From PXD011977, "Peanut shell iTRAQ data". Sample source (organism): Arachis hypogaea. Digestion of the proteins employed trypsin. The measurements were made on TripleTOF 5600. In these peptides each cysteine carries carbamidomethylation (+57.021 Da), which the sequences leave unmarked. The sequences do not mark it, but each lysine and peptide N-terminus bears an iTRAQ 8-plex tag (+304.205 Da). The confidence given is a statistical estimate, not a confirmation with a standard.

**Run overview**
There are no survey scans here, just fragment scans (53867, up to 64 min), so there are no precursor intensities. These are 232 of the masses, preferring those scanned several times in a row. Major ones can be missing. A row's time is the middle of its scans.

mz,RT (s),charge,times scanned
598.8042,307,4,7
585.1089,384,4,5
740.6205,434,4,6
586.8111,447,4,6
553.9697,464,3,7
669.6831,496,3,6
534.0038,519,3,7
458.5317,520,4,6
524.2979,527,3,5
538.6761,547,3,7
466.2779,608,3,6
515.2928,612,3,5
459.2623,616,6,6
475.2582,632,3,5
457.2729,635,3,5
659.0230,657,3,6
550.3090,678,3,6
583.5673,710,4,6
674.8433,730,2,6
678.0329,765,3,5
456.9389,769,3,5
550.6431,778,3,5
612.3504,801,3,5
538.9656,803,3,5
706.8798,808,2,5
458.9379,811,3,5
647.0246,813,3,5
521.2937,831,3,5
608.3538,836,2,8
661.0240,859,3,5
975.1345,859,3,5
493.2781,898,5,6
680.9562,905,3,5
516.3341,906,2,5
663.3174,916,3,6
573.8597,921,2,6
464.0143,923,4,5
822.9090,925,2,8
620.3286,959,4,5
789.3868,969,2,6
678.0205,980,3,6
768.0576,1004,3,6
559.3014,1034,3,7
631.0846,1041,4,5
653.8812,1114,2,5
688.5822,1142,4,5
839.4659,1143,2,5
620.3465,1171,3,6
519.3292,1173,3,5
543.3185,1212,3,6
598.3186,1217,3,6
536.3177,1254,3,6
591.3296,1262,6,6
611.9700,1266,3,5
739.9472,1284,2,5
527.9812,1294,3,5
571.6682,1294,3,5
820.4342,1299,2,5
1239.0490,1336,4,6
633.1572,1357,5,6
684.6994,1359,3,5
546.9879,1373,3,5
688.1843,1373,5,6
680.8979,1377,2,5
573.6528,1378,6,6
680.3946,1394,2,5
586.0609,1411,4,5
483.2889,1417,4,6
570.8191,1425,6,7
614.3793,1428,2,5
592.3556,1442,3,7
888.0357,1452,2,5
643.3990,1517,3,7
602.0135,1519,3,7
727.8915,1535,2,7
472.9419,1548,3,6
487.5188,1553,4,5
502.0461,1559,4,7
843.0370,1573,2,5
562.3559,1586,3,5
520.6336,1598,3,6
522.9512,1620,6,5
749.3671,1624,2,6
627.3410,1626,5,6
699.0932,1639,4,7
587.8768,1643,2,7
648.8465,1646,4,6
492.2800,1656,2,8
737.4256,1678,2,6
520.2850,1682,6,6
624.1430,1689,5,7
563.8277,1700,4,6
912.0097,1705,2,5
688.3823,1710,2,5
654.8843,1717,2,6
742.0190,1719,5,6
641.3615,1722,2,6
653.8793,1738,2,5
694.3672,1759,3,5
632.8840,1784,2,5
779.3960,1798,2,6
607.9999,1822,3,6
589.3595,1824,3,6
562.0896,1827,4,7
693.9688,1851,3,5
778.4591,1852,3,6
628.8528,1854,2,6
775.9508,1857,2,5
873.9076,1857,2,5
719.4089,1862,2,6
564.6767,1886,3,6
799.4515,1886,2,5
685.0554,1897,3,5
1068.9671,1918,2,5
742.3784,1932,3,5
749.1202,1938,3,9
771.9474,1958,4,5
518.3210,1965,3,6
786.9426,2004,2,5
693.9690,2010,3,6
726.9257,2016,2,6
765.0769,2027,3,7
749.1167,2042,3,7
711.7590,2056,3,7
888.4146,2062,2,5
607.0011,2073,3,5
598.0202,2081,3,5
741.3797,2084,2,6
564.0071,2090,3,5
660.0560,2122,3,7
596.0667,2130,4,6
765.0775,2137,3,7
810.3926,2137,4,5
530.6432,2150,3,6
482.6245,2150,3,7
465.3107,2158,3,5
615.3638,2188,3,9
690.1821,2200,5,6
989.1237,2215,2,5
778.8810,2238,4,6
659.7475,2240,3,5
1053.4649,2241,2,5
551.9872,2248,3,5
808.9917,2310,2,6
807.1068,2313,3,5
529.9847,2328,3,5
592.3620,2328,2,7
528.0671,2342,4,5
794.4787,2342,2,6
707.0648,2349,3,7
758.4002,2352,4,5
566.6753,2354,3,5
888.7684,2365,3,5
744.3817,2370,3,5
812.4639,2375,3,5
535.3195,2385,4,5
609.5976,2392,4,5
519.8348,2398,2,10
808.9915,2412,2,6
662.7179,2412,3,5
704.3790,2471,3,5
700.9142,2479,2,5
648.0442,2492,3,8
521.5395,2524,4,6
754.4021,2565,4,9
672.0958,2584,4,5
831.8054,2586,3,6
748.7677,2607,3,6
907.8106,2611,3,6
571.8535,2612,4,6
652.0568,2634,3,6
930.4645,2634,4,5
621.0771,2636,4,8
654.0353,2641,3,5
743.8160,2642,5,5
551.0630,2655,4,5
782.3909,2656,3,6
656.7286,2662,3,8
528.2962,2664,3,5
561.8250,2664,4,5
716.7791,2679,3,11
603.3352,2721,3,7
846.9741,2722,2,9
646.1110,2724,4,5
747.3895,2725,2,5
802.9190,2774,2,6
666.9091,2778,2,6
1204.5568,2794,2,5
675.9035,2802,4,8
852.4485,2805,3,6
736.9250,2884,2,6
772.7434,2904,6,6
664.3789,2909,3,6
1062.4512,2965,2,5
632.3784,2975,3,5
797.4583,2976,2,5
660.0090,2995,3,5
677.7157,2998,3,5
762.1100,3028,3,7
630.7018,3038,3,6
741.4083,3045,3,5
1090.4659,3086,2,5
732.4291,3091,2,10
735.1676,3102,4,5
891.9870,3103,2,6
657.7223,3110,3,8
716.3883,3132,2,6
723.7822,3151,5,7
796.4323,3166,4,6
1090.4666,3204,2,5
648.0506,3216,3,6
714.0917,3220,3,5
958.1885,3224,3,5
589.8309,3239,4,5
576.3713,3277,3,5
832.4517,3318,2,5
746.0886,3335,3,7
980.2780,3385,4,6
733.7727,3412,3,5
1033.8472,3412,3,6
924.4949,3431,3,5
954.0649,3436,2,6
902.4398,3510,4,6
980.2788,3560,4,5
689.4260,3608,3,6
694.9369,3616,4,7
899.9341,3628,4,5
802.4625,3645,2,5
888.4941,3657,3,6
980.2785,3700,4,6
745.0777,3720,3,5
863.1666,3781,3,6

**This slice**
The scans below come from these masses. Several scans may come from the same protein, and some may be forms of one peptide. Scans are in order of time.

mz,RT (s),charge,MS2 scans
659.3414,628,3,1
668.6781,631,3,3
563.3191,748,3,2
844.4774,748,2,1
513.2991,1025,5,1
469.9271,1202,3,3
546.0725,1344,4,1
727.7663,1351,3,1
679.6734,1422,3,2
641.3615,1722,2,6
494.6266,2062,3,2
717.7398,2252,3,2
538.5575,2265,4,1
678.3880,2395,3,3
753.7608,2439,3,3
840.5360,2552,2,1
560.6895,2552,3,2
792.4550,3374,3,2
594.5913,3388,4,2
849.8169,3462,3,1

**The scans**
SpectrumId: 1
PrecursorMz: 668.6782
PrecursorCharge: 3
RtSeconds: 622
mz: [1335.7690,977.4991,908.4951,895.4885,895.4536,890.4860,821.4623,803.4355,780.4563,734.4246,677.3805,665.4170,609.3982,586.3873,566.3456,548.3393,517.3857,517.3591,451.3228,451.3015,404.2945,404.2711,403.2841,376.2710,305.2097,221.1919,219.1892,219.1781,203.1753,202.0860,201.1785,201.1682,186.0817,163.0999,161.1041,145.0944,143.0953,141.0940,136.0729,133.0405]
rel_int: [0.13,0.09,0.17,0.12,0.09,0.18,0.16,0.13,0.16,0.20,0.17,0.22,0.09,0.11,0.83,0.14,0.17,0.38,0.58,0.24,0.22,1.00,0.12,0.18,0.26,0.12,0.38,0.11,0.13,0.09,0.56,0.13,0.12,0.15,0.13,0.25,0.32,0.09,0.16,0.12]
Plausible peptides:
#1 VLCGSSSNDDVDK (confidence 99%)
Fragment ions: y2+ at 566.35, y1+ at 451.32, b2+ at 517.36, y3+ at 665.42, b4+ at 734.42, b6-H2O+ at 890.49, b6+ at 908.50, b5+ at 821.46, y4+ at 780.46, y2-H2O+ at 548.34, b5-H2O+ at 803.44, b7-H2O+ at 977.50, y5+ at 895.45

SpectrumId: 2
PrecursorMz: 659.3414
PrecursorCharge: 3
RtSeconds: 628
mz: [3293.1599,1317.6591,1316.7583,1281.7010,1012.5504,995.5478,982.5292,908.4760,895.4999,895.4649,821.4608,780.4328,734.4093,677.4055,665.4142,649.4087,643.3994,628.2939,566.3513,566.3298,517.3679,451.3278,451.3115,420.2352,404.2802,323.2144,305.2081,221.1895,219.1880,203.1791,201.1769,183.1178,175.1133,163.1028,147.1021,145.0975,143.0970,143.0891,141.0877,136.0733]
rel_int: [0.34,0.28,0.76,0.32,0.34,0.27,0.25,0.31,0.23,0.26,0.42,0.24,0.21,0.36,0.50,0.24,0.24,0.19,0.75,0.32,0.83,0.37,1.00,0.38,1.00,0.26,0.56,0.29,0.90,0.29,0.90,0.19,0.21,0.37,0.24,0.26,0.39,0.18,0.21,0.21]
Plausible peptides:
#1 VLCGSSSSNDVDK (confidence 99%)
Fragment ions: b1+ at 404.28, y1+ at 451.31, b2+ at 517.37, y2+ at 566.35, y3+ at 665.41, b5+ at 821.46, b3+ at 677.41, b6+ at 908.48, a3+ at 649.41, y4+ at 780.43, b4+ at 734.41

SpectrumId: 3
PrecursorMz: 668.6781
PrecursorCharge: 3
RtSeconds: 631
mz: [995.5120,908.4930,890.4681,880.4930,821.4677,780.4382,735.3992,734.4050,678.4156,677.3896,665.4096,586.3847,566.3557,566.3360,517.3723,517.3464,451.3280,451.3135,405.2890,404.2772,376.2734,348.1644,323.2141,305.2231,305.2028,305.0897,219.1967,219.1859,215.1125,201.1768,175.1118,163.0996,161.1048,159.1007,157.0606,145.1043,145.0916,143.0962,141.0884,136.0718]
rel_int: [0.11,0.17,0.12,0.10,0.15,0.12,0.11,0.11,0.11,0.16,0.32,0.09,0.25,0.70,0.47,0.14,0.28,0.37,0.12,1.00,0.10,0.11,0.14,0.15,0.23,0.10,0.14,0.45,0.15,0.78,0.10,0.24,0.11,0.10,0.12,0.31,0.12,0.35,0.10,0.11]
The same precursor as scan 1 and at about the same time. Recurring here: that scan's b2+, b6+, y1+, y2+, y3+ and y4+.
Plausible peptides:
#1 VLCGSSSNDDVDK (confidence 99%)
Fragment ions: b1+ at 404.28, y2+ at 566.34, b2+ at 517.37, y1+ at 451.31, y3+ at 665.41, b6+ at 908.49, b3+ at 677.39, b6-H2O+ at 890.47, y4+ at 780.44, b4+ at 734.41, b7+ at 995.51, CGS internal at 305.09

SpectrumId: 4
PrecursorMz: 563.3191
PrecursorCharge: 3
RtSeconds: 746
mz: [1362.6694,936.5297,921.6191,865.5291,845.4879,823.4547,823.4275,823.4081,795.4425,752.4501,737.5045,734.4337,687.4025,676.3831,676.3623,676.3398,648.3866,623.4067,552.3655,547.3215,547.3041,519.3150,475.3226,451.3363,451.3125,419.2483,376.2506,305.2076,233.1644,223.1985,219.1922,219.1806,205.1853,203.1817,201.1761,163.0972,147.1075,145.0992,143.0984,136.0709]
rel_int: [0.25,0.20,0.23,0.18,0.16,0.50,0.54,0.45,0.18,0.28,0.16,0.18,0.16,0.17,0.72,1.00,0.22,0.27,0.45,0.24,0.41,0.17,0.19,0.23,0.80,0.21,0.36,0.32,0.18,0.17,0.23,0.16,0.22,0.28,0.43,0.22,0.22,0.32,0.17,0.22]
Plausible peptides:
#1 NQEFIEATK (confidence 99%)
Fragment ions: y1+ at 451.31, b3+ at 676.36, b4+ at 823.43, y2+ at 552.37, y4+ at 752.45, y3+ at 623.41, b2+ at 547.32, b1+ at 419.25, y4-H2O+ at 734.43, y5+ at 865.53, a2+ at 519.32

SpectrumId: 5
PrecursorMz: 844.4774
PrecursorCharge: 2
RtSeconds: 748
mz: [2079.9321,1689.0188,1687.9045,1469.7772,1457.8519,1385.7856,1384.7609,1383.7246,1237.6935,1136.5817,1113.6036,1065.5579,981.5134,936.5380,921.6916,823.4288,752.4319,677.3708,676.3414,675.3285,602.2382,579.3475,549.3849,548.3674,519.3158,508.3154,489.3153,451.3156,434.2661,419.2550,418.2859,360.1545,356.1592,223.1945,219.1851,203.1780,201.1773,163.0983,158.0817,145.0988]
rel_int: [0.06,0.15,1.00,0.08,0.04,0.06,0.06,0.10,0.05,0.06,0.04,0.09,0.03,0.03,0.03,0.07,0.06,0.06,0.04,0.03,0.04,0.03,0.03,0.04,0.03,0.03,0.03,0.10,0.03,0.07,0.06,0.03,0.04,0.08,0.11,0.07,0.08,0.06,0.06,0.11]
Same neutral mass as scan 4, in a different charge state and at about the same time. Shared peaks include that scan's b1+, b4+ and y1+.
Plausible peptides:
#1 NQEFIEATK (confidence 90%)
Fragment ions: y1+ at 451.32, b6+ at 1065.56, b4+ at 823.43, b1+ at 419.26, y4+ at 752.43, b7+ at 1136.58, a2+ at 519.32

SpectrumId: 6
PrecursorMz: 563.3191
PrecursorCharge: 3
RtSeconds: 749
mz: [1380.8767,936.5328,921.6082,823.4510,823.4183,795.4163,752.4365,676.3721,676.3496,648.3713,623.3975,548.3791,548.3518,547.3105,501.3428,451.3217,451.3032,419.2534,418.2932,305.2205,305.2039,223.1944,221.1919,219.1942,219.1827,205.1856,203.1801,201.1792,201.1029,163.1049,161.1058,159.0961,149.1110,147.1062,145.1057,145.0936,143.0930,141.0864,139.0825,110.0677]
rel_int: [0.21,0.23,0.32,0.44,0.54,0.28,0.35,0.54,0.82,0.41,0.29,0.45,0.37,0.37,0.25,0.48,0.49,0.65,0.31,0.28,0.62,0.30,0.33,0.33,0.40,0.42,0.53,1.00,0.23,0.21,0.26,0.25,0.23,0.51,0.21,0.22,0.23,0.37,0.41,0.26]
Same precursor as scan 4 and at about the same time. The peaks in common include scan 4's b1+, b2+, b3+, b4+, y1+, y3+ and y4+.
Plausible peptides:
#1 NQEFIEATK (confidence 99%)
Fragment ions: b3+ at 676.35, b1+ at 419.25, b4+ at 823.42, y1+ at 451.32, b2+ at 547.31, y4+ at 752.44, y3+ at 623.40

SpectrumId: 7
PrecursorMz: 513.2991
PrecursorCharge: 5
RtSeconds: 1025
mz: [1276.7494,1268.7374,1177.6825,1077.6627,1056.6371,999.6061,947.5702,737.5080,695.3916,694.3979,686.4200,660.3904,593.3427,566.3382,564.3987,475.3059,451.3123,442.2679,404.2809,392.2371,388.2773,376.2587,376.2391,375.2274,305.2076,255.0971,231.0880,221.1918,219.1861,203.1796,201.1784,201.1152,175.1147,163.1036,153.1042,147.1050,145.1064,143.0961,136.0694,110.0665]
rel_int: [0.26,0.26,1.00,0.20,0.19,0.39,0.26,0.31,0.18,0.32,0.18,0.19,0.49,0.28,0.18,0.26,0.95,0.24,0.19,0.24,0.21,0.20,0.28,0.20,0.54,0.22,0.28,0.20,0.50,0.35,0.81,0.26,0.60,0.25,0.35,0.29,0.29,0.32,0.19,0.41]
Plausible peptides:
#1 KFDGETVTEVVRPHIAR (confidence 90%)
Fragment ions: y10+ at 1177.68, y5+ at 593.34, b3+ at 999.61, b1+ at 737.51, y11+ at 1276.75, y6++ at 375.23, b4+ at 1056.64

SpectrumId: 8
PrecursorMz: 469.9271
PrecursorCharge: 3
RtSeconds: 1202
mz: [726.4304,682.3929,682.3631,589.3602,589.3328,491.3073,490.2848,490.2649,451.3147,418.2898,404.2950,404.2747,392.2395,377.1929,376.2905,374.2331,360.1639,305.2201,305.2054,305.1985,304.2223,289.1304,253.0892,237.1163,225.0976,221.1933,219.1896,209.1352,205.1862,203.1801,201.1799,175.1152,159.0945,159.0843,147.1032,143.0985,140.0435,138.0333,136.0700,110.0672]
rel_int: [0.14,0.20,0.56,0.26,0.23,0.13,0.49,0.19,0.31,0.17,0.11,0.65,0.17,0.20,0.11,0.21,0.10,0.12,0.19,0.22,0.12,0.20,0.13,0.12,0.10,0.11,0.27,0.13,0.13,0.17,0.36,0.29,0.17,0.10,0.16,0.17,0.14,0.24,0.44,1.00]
Plausible peptides:
#1 VYDHVLAMR (confidence 99%)
Fragment ions: b1+ at 404.27, b3+ at 682.36, y4+ at 490.28, y1+ at 175.12, y5+ at 589.36, y2-NH3+ at 289.13, y3+ at 377.19, a1+ at 376.29, y3-NH3+ at 360.16

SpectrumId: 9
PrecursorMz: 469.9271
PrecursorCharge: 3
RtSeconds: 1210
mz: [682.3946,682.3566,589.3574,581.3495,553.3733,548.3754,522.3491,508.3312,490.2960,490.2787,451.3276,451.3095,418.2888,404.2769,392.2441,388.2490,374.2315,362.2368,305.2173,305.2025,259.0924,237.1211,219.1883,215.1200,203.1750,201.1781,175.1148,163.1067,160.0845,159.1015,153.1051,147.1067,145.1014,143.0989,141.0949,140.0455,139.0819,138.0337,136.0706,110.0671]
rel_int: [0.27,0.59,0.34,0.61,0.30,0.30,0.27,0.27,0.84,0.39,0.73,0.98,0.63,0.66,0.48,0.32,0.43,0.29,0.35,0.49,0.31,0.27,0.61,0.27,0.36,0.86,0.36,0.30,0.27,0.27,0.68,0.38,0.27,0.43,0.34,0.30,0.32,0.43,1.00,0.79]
The same precursor as scan 8 and at about the same time. Shared peaks include scan 8's b1+, y4+ and y5+.
Plausible peptides:
#1 VYDHVLAMR (confidence 90%)
Fragment ions: b1+ at 404.28, y4+ at 490.28, y5+ at 589.36

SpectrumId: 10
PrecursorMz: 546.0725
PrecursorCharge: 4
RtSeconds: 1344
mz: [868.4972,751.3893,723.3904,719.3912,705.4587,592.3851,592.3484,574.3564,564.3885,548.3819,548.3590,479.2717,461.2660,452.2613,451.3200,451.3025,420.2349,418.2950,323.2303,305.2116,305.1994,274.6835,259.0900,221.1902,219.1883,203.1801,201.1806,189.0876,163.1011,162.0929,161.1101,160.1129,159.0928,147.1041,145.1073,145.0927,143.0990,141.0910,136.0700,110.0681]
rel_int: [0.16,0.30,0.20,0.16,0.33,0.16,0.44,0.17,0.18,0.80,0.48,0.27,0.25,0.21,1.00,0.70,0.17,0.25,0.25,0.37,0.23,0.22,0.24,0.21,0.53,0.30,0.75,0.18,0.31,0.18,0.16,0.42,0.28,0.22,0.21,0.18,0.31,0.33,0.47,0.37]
Plausible peptides:
#1 SSIIYGPQTVSPVPK (confidence 90%)
Fragment ions: y1+ at 451.32, intact tag at 305.21, b4+ at 705.46, b2+ at 479.27, b2-H2O+ at 461.27, b3-H2O+ at 574.36, b5+ at 868.50

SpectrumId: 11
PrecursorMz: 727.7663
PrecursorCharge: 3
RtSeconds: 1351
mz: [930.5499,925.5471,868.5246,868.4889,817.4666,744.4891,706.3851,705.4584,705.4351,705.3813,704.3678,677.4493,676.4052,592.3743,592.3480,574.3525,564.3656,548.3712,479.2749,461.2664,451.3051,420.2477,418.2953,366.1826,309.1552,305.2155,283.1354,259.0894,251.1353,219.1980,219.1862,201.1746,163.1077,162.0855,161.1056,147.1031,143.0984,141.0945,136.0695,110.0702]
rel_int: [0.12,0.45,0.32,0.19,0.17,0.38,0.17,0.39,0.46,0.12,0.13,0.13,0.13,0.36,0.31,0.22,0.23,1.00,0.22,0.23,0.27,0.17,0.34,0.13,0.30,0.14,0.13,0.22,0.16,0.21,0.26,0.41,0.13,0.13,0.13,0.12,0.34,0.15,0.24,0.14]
Plausible peptides:
#1 SSIIYGPQTVSPVPK (confidence 90%)
Fragment ions: y2+ at 548.37, b4+ at 705.44, b6+ at 925.55, y4+ at 744.49, b5+ at 868.52, b2-H2O+ at 461.27, a3+ at 564.37, b3-H2O+ at 574.35, b2+ at 479.27, a4+ at 677.45

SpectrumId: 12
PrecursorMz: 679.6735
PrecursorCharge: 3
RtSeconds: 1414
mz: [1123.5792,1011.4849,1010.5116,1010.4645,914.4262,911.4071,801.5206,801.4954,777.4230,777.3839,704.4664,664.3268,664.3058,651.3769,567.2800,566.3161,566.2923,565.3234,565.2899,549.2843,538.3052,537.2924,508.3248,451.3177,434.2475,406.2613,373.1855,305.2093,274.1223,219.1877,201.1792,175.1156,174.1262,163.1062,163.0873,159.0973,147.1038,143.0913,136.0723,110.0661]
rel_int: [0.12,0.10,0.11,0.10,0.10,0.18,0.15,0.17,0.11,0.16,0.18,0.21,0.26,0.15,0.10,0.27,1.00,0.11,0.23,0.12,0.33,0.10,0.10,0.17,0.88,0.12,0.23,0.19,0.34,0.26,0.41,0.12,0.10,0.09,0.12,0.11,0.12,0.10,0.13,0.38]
Plausible peptides:
#1 EDDLHIVCYEVNAR (confidence 99%)
Fragment ions: b1+ at 434.25, b3+ at 664.31, IVC internal at 373.19, intact tag at 305.21, y7+ at 911.41, b4+ at 777.38, imm(Y) at 136.07, b2+ at 549.28, y1+ at 175.12, a1+ at 406.26, y8+ at 1010.46

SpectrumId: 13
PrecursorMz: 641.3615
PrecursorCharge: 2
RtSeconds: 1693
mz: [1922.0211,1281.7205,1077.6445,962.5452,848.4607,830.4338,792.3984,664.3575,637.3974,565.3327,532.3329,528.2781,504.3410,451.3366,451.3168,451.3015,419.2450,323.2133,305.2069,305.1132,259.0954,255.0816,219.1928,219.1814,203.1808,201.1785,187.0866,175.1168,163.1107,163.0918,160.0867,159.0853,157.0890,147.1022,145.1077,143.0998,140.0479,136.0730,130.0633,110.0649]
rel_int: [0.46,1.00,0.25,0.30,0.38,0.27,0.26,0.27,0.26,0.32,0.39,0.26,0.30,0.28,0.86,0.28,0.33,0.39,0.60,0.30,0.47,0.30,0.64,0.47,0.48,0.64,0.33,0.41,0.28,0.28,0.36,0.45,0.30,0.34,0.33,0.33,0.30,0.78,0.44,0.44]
Plausible peptides:
#1 EGFGIAEVR (confidence 60%)
#2 none of these (confidence 40%)
Fragment ions: y1+ at 175.12, y8+ at 848.46

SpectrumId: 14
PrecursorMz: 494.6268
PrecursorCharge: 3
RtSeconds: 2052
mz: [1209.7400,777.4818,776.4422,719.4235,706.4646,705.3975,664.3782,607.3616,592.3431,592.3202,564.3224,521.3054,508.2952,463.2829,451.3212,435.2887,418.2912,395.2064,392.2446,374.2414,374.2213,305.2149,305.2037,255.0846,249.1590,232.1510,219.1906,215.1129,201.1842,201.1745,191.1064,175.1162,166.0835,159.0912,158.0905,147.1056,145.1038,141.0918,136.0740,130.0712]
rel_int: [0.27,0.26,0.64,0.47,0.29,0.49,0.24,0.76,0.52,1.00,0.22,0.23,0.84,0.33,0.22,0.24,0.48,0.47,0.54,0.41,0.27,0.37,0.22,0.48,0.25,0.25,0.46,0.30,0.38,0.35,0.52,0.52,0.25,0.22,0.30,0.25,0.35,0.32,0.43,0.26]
Plausible peptides:
#1 SAEIAVVLYGR (confidence 99%)
Fragment ions: b3+ at 592.32, y4+ at 508.30, y5+ at 607.36, b5+ at 776.44, b1+ at 392.24, y1+ at 175.12, b4+ at 705.40, y3+ at 395.21, imm(Y) at 136.07, intact tag at 305.21, b2+ at 463.28, y1-NH3+ at 158.09, y2-NH3+ at 215.11, a2+ at 435.29, a3+ at 564.32

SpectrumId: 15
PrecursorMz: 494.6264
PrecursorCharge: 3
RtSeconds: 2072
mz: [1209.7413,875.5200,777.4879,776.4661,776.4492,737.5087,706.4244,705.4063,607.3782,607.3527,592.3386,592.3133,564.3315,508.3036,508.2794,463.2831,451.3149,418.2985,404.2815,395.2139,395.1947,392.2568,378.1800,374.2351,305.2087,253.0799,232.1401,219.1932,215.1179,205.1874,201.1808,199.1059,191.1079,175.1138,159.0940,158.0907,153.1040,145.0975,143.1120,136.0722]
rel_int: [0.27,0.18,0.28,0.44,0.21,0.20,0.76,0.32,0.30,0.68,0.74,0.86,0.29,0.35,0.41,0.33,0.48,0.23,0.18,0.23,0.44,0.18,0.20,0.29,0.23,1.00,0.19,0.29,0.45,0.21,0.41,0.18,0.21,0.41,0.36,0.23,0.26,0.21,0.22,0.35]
The same precursor as scan 14 and at about the same time. Recurring here: scan 14's b2+, b3+, b4+, b5+ and y5+.
Plausible peptides:
#1 SAEIAVVLYGR (confidence 99%)
Fragment ions: b3+ at 592.31, y6+ at 706.42, y5+ at 607.35, y2-NH3+ at 215.12, y4+ at 508.28, b2+ at 463.28, b4+ at 705.41, a3+ at 564.33, y1-NH3+ at 158.09, b5+ at 776.45, y3-NH3+ at 378.18, y2+ at 232.14, b6+ at 875.52

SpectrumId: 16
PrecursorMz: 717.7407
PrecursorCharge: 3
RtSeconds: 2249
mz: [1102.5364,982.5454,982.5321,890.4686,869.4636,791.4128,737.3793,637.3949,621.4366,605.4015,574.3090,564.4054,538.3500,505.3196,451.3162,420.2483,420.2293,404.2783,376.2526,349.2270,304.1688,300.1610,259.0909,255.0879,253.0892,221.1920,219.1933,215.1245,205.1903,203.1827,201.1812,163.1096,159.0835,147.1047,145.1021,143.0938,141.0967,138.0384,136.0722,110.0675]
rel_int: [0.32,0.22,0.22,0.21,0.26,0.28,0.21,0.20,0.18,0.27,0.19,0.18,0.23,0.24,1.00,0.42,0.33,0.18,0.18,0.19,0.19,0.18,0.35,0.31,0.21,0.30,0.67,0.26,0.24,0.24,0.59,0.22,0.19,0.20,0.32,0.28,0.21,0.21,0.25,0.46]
Plausible peptides:
#1 DPGYIHDALMIGLK (confidence 90%)
Fragment ions: y1+ at 451.32, b7+ at 1102.54, b4+ at 737.38, b3+ at 574.31, y2+ at 564.41

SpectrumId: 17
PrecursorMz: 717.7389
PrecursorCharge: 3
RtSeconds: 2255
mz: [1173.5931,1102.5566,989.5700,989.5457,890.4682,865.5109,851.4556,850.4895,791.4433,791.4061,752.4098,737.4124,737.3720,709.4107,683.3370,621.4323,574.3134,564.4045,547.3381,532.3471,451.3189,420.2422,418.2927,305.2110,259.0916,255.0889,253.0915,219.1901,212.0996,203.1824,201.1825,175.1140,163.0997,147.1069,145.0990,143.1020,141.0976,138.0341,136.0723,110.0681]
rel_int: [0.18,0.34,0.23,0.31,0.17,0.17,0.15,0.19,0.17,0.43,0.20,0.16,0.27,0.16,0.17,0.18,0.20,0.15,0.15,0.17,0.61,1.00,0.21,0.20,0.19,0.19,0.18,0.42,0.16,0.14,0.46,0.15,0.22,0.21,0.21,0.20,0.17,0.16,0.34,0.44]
Same precursor as scan 16 and at about the same time. Recurring here: that scan's b3+, b4+, b7+, y1+ and y2+.
Plausible peptides:
#1 DPGYIHDALMIGLK (confidence 99%)
Fragment ions: b1+ at 420.24, y1+ at 451.32, b7+ at 1102.56, b4+ at 737.37, b3+ at 574.31, b8+ at 1173.59, y3+ at 621.43, y2+ at 564.40

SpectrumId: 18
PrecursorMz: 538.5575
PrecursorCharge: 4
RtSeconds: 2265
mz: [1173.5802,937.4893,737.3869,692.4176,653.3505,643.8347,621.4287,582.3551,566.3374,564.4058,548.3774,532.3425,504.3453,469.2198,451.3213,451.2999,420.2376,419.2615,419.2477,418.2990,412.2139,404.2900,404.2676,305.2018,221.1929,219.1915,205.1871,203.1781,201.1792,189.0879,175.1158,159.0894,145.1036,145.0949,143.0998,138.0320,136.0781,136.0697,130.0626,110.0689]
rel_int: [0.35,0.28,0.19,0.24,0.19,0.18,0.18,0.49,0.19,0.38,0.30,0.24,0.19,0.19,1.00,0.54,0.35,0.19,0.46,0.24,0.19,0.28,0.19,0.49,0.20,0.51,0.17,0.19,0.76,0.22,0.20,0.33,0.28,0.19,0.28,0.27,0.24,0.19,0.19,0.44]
The same neutral mass as scan 16, at another charge and at about the same time. The peaks in common include scan 16's b4+, y1+ and y2+.
Plausible peptides:
#1 DPGYIHDALMIGLK (confidence 99%)
Fragment ions: y1+ at 451.32, imm(H) at 110.07, y2+ at 564.41, b8+ at 1173.58, b1+ at 420.24, imm(Y) at 136.08, b4+ at 737.39, b9++ at 643.83, y3+ at 621.43

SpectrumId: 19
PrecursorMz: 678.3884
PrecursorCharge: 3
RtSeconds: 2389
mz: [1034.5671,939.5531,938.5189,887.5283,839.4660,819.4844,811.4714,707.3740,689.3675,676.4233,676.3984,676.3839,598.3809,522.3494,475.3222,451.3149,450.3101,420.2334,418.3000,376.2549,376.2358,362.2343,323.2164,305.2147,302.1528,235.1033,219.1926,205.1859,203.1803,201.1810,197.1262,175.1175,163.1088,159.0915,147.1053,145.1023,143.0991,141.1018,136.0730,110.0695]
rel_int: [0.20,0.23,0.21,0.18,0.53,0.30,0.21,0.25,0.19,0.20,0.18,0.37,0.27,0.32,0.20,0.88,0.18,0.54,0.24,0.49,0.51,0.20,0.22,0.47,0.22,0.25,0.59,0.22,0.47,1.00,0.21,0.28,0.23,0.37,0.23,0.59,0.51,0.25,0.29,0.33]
Plausible peptides:
#1 GISNYVLVTMEAK (confidence 99%)
Fragment ions: y1+ at 451.31, b5+ at 839.47, intact tag at 305.21, y2+ at 522.35, imm(Y) at 136.07, b6+ at 938.52, b7-NH3+ at 1034.57, b1+ at 362.23, b2+ at 475.32, b4+ at 676.40

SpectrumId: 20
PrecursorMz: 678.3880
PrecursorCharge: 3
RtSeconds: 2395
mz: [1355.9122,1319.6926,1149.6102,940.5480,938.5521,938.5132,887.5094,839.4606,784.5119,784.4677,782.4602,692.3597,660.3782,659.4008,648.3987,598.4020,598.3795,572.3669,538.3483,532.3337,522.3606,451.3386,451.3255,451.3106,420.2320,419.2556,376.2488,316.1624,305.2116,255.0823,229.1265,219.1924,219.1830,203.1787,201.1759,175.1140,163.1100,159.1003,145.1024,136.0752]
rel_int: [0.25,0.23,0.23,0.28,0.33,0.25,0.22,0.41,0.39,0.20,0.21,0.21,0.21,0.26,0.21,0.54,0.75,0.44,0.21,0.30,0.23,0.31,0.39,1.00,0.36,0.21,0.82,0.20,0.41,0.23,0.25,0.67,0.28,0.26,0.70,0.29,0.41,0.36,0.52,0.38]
Plausible peptides:
#1 APVSLDFNTSVFK (confidence 85%)
#2 none of these (confidence 15%)
Fragment ions: b1+ at 376.25, y2+ at 598.38, b3+ at 572.37, intact tag at 305.21, b4+ at 659.40, b6+ at 887.51

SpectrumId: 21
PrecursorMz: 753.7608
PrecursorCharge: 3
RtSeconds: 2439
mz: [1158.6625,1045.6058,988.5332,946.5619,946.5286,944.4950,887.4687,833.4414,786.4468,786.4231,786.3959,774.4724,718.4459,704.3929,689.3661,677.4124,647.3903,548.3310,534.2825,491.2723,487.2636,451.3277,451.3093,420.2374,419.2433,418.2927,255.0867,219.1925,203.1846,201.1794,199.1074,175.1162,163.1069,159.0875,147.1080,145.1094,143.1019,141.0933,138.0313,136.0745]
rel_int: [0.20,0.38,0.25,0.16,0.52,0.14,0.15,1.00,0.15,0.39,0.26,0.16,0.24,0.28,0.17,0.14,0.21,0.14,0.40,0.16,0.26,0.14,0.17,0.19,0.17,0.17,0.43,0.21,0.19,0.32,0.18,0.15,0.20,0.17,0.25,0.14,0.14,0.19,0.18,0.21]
Plausible peptides:
#1 N(+0.98)NGIELVLLTTPTTPTNR (confidence 55%)
#2 NN(+0.98)GIELVLLTTPTTPTNR (confidence 45%)
The peaks do not settle the modification site.
Fragment ions under the best match: b5+ at 833.44, b6+ at 946.53, b2+ at 534.28, y7+ at 786.42, b7+ at 1045.61, b4+ at 704.39, y4+ at 487.26, b8+ at 1158.66, b1+ at 420.24, y6+ at 689.37, y8+ at 887.47, y1+ at 175.12

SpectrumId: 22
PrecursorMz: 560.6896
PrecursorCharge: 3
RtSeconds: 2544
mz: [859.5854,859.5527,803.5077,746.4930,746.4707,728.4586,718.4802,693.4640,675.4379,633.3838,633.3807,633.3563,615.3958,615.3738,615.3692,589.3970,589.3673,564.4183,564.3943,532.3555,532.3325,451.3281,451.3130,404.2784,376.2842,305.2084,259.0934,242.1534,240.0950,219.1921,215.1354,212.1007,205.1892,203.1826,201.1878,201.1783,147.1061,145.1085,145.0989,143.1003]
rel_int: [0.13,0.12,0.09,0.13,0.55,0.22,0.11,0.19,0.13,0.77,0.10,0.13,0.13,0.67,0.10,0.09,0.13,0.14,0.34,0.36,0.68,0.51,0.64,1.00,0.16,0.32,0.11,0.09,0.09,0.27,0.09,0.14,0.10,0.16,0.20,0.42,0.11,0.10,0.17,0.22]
Plausible peptides:
#1 VQTLLQEIK (confidence 99%)
Fragment ions: b1+ at 404.28, b3+ at 633.38, b2+ at 532.33, b3-H2O+ at 615.37, y1+ at 451.31, b4+ at 746.47, y2+ at 564.39, intact tag at 305.21, b4-H2O+ at 728.46, a1+ at 376.28, y3-H2O+ at 675.44, b5+ at 859.55, TL internal at 215.14, y4-H2O+ at 803.51

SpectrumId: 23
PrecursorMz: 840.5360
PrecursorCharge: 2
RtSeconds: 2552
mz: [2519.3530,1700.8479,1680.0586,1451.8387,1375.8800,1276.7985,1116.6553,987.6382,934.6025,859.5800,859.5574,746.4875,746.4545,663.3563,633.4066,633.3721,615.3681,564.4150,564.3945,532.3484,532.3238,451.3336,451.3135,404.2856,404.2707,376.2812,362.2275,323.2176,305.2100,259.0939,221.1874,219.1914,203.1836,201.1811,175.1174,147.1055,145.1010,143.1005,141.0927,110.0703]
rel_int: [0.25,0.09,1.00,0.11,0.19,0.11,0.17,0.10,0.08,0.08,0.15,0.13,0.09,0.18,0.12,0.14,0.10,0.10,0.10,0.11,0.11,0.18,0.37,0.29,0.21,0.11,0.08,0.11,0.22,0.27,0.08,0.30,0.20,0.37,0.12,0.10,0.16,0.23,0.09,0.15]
Same neutral mass as scan 22, in a different charge state and at about the same time. Shared peaks include scan 22's b1+, b4+, b5+, y1+ and y2+.
Plausible peptides:
#1 VQTLLQEIK (confidence 99%)
Fragment ions: prec+ at 1680.06, y1+ at 451.31, b1+ at 404.29, b7+ at 1116.66, b5+ at 859.56, b4+ at 746.49, a1+ at 376.28, y8+ at 1276.80, b2+ at 532.35, y2+ at 564.39, b3-H2O+ at 615.37, b6+ at 987.64, y5+ at 934.60

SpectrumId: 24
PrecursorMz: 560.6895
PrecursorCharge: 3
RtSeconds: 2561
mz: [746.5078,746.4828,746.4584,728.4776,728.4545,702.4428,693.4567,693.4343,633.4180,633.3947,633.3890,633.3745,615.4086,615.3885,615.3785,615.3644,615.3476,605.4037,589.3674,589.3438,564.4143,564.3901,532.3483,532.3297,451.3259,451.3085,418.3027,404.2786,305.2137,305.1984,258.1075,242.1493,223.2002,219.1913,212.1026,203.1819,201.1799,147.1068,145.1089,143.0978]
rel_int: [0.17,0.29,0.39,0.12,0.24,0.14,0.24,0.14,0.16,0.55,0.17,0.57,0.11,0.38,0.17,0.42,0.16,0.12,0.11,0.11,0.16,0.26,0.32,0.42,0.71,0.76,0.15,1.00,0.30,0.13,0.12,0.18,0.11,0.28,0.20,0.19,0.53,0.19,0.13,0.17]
The same precursor as scan 22 and at about the same time. Shared peaks include that scan's b1+, b3+ and b4+.
Plausible peptides:
#1 VQTLLQEIK (confidence 99%)
Fragment ions: b1+ at 404.28, y1+ at 451.33, b2+ at 532.35, intact tag at 305.21, b4+ at 746.48, b4-H2O+ at 728.45, b3-H2O+ at 615.38, b3+ at 633.39, y2+ at 564.41, y3+ at 693.43, a3+ at 605.40

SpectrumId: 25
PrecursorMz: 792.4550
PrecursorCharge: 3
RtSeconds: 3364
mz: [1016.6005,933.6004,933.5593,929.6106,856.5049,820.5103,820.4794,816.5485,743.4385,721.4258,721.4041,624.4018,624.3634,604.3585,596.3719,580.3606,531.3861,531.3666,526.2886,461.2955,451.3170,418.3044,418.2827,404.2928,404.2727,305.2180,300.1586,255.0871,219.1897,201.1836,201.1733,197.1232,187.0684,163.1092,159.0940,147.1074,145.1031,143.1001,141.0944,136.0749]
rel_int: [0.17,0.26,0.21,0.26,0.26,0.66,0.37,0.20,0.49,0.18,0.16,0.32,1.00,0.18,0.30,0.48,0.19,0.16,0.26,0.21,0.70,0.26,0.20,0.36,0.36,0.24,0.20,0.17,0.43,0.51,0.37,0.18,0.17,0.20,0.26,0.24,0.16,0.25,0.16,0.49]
Plausible peptides:
#1 VGYPVITDALDALYEK (confidence 99%)
Fragment ions: b3+ at 624.36, y1+ at 451.32, imm(Y) at 136.07, y3+ at 743.44, y2+ at 580.36, b5+ at 820.48, a3+ at 596.37, PVITD internal at 526.29, y4+ at 856.50, b2+ at 461.30, b6+ at 933.56, b4+ at 721.43, b7-H2O+ at 1016.60

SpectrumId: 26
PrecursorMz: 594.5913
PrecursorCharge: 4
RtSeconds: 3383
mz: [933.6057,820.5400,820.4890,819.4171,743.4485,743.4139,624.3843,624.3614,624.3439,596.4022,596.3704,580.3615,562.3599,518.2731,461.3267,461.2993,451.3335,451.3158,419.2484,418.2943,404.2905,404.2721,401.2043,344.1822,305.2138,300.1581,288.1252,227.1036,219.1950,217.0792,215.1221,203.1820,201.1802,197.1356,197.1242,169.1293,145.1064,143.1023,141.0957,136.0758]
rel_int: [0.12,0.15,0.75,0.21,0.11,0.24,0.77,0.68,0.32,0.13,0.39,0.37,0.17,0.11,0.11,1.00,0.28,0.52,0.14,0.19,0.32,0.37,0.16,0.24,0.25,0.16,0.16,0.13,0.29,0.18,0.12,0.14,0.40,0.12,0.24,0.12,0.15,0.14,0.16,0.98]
The same neutral mass as scan 25, at another charge and at about the same time. Recurring here: scan 25's b2+, b3+, b5+, y1+ and y2+.
Plausible peptides:
#1 VGYPVITDALDALYEK (confidence 90%)
Fragment ions: b2+ at 461.30, imm(Y) at 136.08, b5+ at 820.49, b3+ at 624.36, y1+ at 451.32, a3+ at 596.37, b1+ at 404.27, y2+ at 580.36, y3+ at 743.41, TD internal at 217.08, y2-H2O+ at 562.36

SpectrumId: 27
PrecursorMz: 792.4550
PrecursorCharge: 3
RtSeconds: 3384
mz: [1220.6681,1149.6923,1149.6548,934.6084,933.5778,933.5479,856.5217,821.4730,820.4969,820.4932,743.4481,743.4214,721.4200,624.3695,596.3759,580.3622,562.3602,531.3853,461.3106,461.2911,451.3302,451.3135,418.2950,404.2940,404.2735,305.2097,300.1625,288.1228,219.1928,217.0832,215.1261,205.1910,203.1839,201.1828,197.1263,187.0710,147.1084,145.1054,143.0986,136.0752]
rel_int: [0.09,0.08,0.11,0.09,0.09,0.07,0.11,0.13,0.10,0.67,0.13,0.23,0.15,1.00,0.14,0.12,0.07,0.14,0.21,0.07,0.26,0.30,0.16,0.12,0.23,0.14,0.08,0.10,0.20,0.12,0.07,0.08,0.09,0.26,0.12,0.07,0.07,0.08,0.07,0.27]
The same precursor as scan 25 and at about the same time. Shared peaks include scan 25's b3+, b4+, b5+, b6+, y1+, y2+, y3+ and y4+.
Plausible peptides:
#1 VGYPVITDALDALYEK (confidence 99%)
Fragment ions: b3+ at 624.37, b5+ at 820.49, y1+ at 451.31, imm(Y) at 136.08, y3+ at 743.42, b1+ at 404.27, b2+ at 461.31, b4+ at 721.42, a3+ at 596.38, y2+ at 580.36, TD internal at 217.08, y4+ at 856.52, b8+ at 1149.65, TDA internal at 288.12, b9+ at 1220.67, b6+ at 933.58, DA internal at 187.07, y2-H2O+ at 562.36

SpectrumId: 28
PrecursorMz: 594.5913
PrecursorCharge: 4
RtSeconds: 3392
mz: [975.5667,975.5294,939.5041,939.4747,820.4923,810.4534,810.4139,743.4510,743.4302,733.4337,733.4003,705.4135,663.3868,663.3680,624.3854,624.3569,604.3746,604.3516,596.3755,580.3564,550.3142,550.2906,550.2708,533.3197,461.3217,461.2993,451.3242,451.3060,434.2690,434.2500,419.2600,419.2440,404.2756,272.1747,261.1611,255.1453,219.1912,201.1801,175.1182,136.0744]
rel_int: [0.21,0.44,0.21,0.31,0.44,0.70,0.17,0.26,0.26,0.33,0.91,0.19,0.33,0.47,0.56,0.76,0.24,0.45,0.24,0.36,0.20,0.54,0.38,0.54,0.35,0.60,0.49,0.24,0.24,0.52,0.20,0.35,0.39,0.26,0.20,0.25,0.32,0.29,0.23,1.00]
The same precursor as scan 26 and at about the same time. Shared peaks include scan 26's b1+, b2+, b3+, b5+, y1+, y2+ and y3+.
Plausible peptides:
#1 VGYPVITDALDALYEK (confidence 90%)
Fragment ions: imm(Y) at 136.07, b3+ at 624.36, b2+ at 461.30, y1+ at 451.32, b5+ at 820.49, b1+ at 404.28, y2+ at 580.36, y3+ at 743.43, a3+ at 596.38

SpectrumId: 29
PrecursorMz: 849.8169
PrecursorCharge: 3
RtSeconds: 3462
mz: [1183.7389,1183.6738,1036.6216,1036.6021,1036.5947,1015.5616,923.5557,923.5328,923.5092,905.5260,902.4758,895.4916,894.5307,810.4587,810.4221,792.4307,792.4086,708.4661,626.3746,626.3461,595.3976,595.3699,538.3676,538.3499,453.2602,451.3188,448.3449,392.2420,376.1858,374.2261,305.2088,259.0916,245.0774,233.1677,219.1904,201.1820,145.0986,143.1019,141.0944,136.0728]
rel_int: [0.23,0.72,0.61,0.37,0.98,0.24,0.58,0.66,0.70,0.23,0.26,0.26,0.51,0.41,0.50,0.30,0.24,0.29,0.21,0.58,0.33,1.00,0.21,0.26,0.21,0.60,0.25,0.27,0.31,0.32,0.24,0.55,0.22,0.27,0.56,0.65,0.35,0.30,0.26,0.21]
Plausible peptides:
#1 SFSPSIIFIDEIDAIGSK (confidence 99%)
Fragment ions: y3+ at 595.37, b7+ at 1036.59, b8+ at 1183.67, b6+ at 923.51, y1+ at 451.32, b3+ at 626.35, y6+ at 894.53, b5+ at 810.42, FID internal at 376.19, y4+ at 708.47, b1+ at 392.24, y2+ at 538.35, b5-H2O+ at 792.41, DE internal at 245.08

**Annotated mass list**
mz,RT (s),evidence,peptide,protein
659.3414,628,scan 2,VLCGSSSSNDVDK,a variant or close relative of Cupin type-1 domain-containing protein (A0A444Z9S0)
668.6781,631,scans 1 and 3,VLCGSSSNDDVDK,Cupin type-1 domain-containing protein (A0A444Z9S0)
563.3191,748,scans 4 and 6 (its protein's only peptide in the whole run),NQEFIEATK,Aspartic proteinase (A0A444ZCR5) (rests on one peptide)
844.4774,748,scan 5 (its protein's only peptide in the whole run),NQEFIEATK,Aspartic proteinase (A0A444ZCR5) (rests on one peptide)
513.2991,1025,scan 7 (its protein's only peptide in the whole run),KFDGETVTEVVRPHIAR,U4/U6.U5 tri-snRNP-associated protein (A0A445CWU3) (rests on one peptide)
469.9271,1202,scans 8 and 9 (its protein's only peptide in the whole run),VYDHVLAMR,Glutathione S-transferase (A0A444Y2L1) (rests on one peptide)
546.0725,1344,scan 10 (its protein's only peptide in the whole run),SSIIYGPQTVSPVPK,RmlD-like substrate binding domain-containing protein (A0A445EGW3) (rests on one peptide)
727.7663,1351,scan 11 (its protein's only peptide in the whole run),SSIIYGPQTVSPVPK,RmlD-like substrate binding domain-containing protein (A0A445EGW3) (rests on one peptide)
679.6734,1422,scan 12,EDDLHIVCYEVNAR,Cupin type-1 domain-containing protein (A0A445CKJ3)
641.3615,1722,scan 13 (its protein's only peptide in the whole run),EGFGIAEVR (uncertain),"SMP-30/Gluconolactonase/LRE-like region domain-containing protein (A0A444WNB5), if the peptide is right (rests on one peptide)"
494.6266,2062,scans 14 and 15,SAEIAVVLYGR,Cupin type-1 domain-containing protein (A0A444Z9S0)
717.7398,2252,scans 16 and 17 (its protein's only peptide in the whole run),DPGYIHDALMIGLK,Purple acid phosphatase (A0A444ZUB4) (rests on one peptide)
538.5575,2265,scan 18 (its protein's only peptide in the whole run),DPGYIHDALMIGLK,Purple acid phosphatase (A0A444ZUB4) (rests on one peptide)
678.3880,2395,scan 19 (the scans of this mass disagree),GISNYVLVTMEAK,Cupin type-1 domain-containing protein (A0A445CKJ3)
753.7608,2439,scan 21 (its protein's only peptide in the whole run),N(+0.98)NGIELVLLTTPTTPTNR (site uncertain),Uncharacterized protein (A0A444YGL9) (rests on one peptide)
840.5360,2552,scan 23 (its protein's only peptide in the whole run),VQTLLQEIK,Uncharacterized protein (A0A444YGL9) (rests on one peptide)
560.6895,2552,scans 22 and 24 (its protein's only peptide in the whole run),VQTLLQEIK,Uncharacterized protein (A0A444YGL9) (rests on one peptide)
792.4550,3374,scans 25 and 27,VGYPVITDALDALYEK,Dihydrolipoamide acetyltransferase component of pyruvate dehydrogenase complex (A0A6B9VDK1)
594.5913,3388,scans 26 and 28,VGYPVITDALDALYEK,Dihydrolipoamide acetyltransferase component of pyruvate dehydrogenase complex (A0A6B9VDK1)
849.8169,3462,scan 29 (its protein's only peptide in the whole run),SFSPSIIFIDEIDAIGSK,AAA+ ATPase domain-containing protein (A0A445B570) (rests on one peptide)

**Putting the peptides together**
- Scans 1, 2, 3, 14 and 15: 3 peptides of Cupin type-1 domain-containing protein (Ahy_B05g079403, A0A444Z9S0) or of its close relatives.
- Scans 12 and 19: 2 peptides of Cupin type-1 domain-containing protein (Ahy_A06g026466, A0A445CKJ3). These scans cover residues 117-129 and 397-410 of its 533 residues.
- Scans 21, 22, 23 and 24: 2 peptides of Uncharacterized protein (Ahy_B06g079924, A0A444YGL9). These scans cover residues 190-207 and 238-246 of its 311 residues.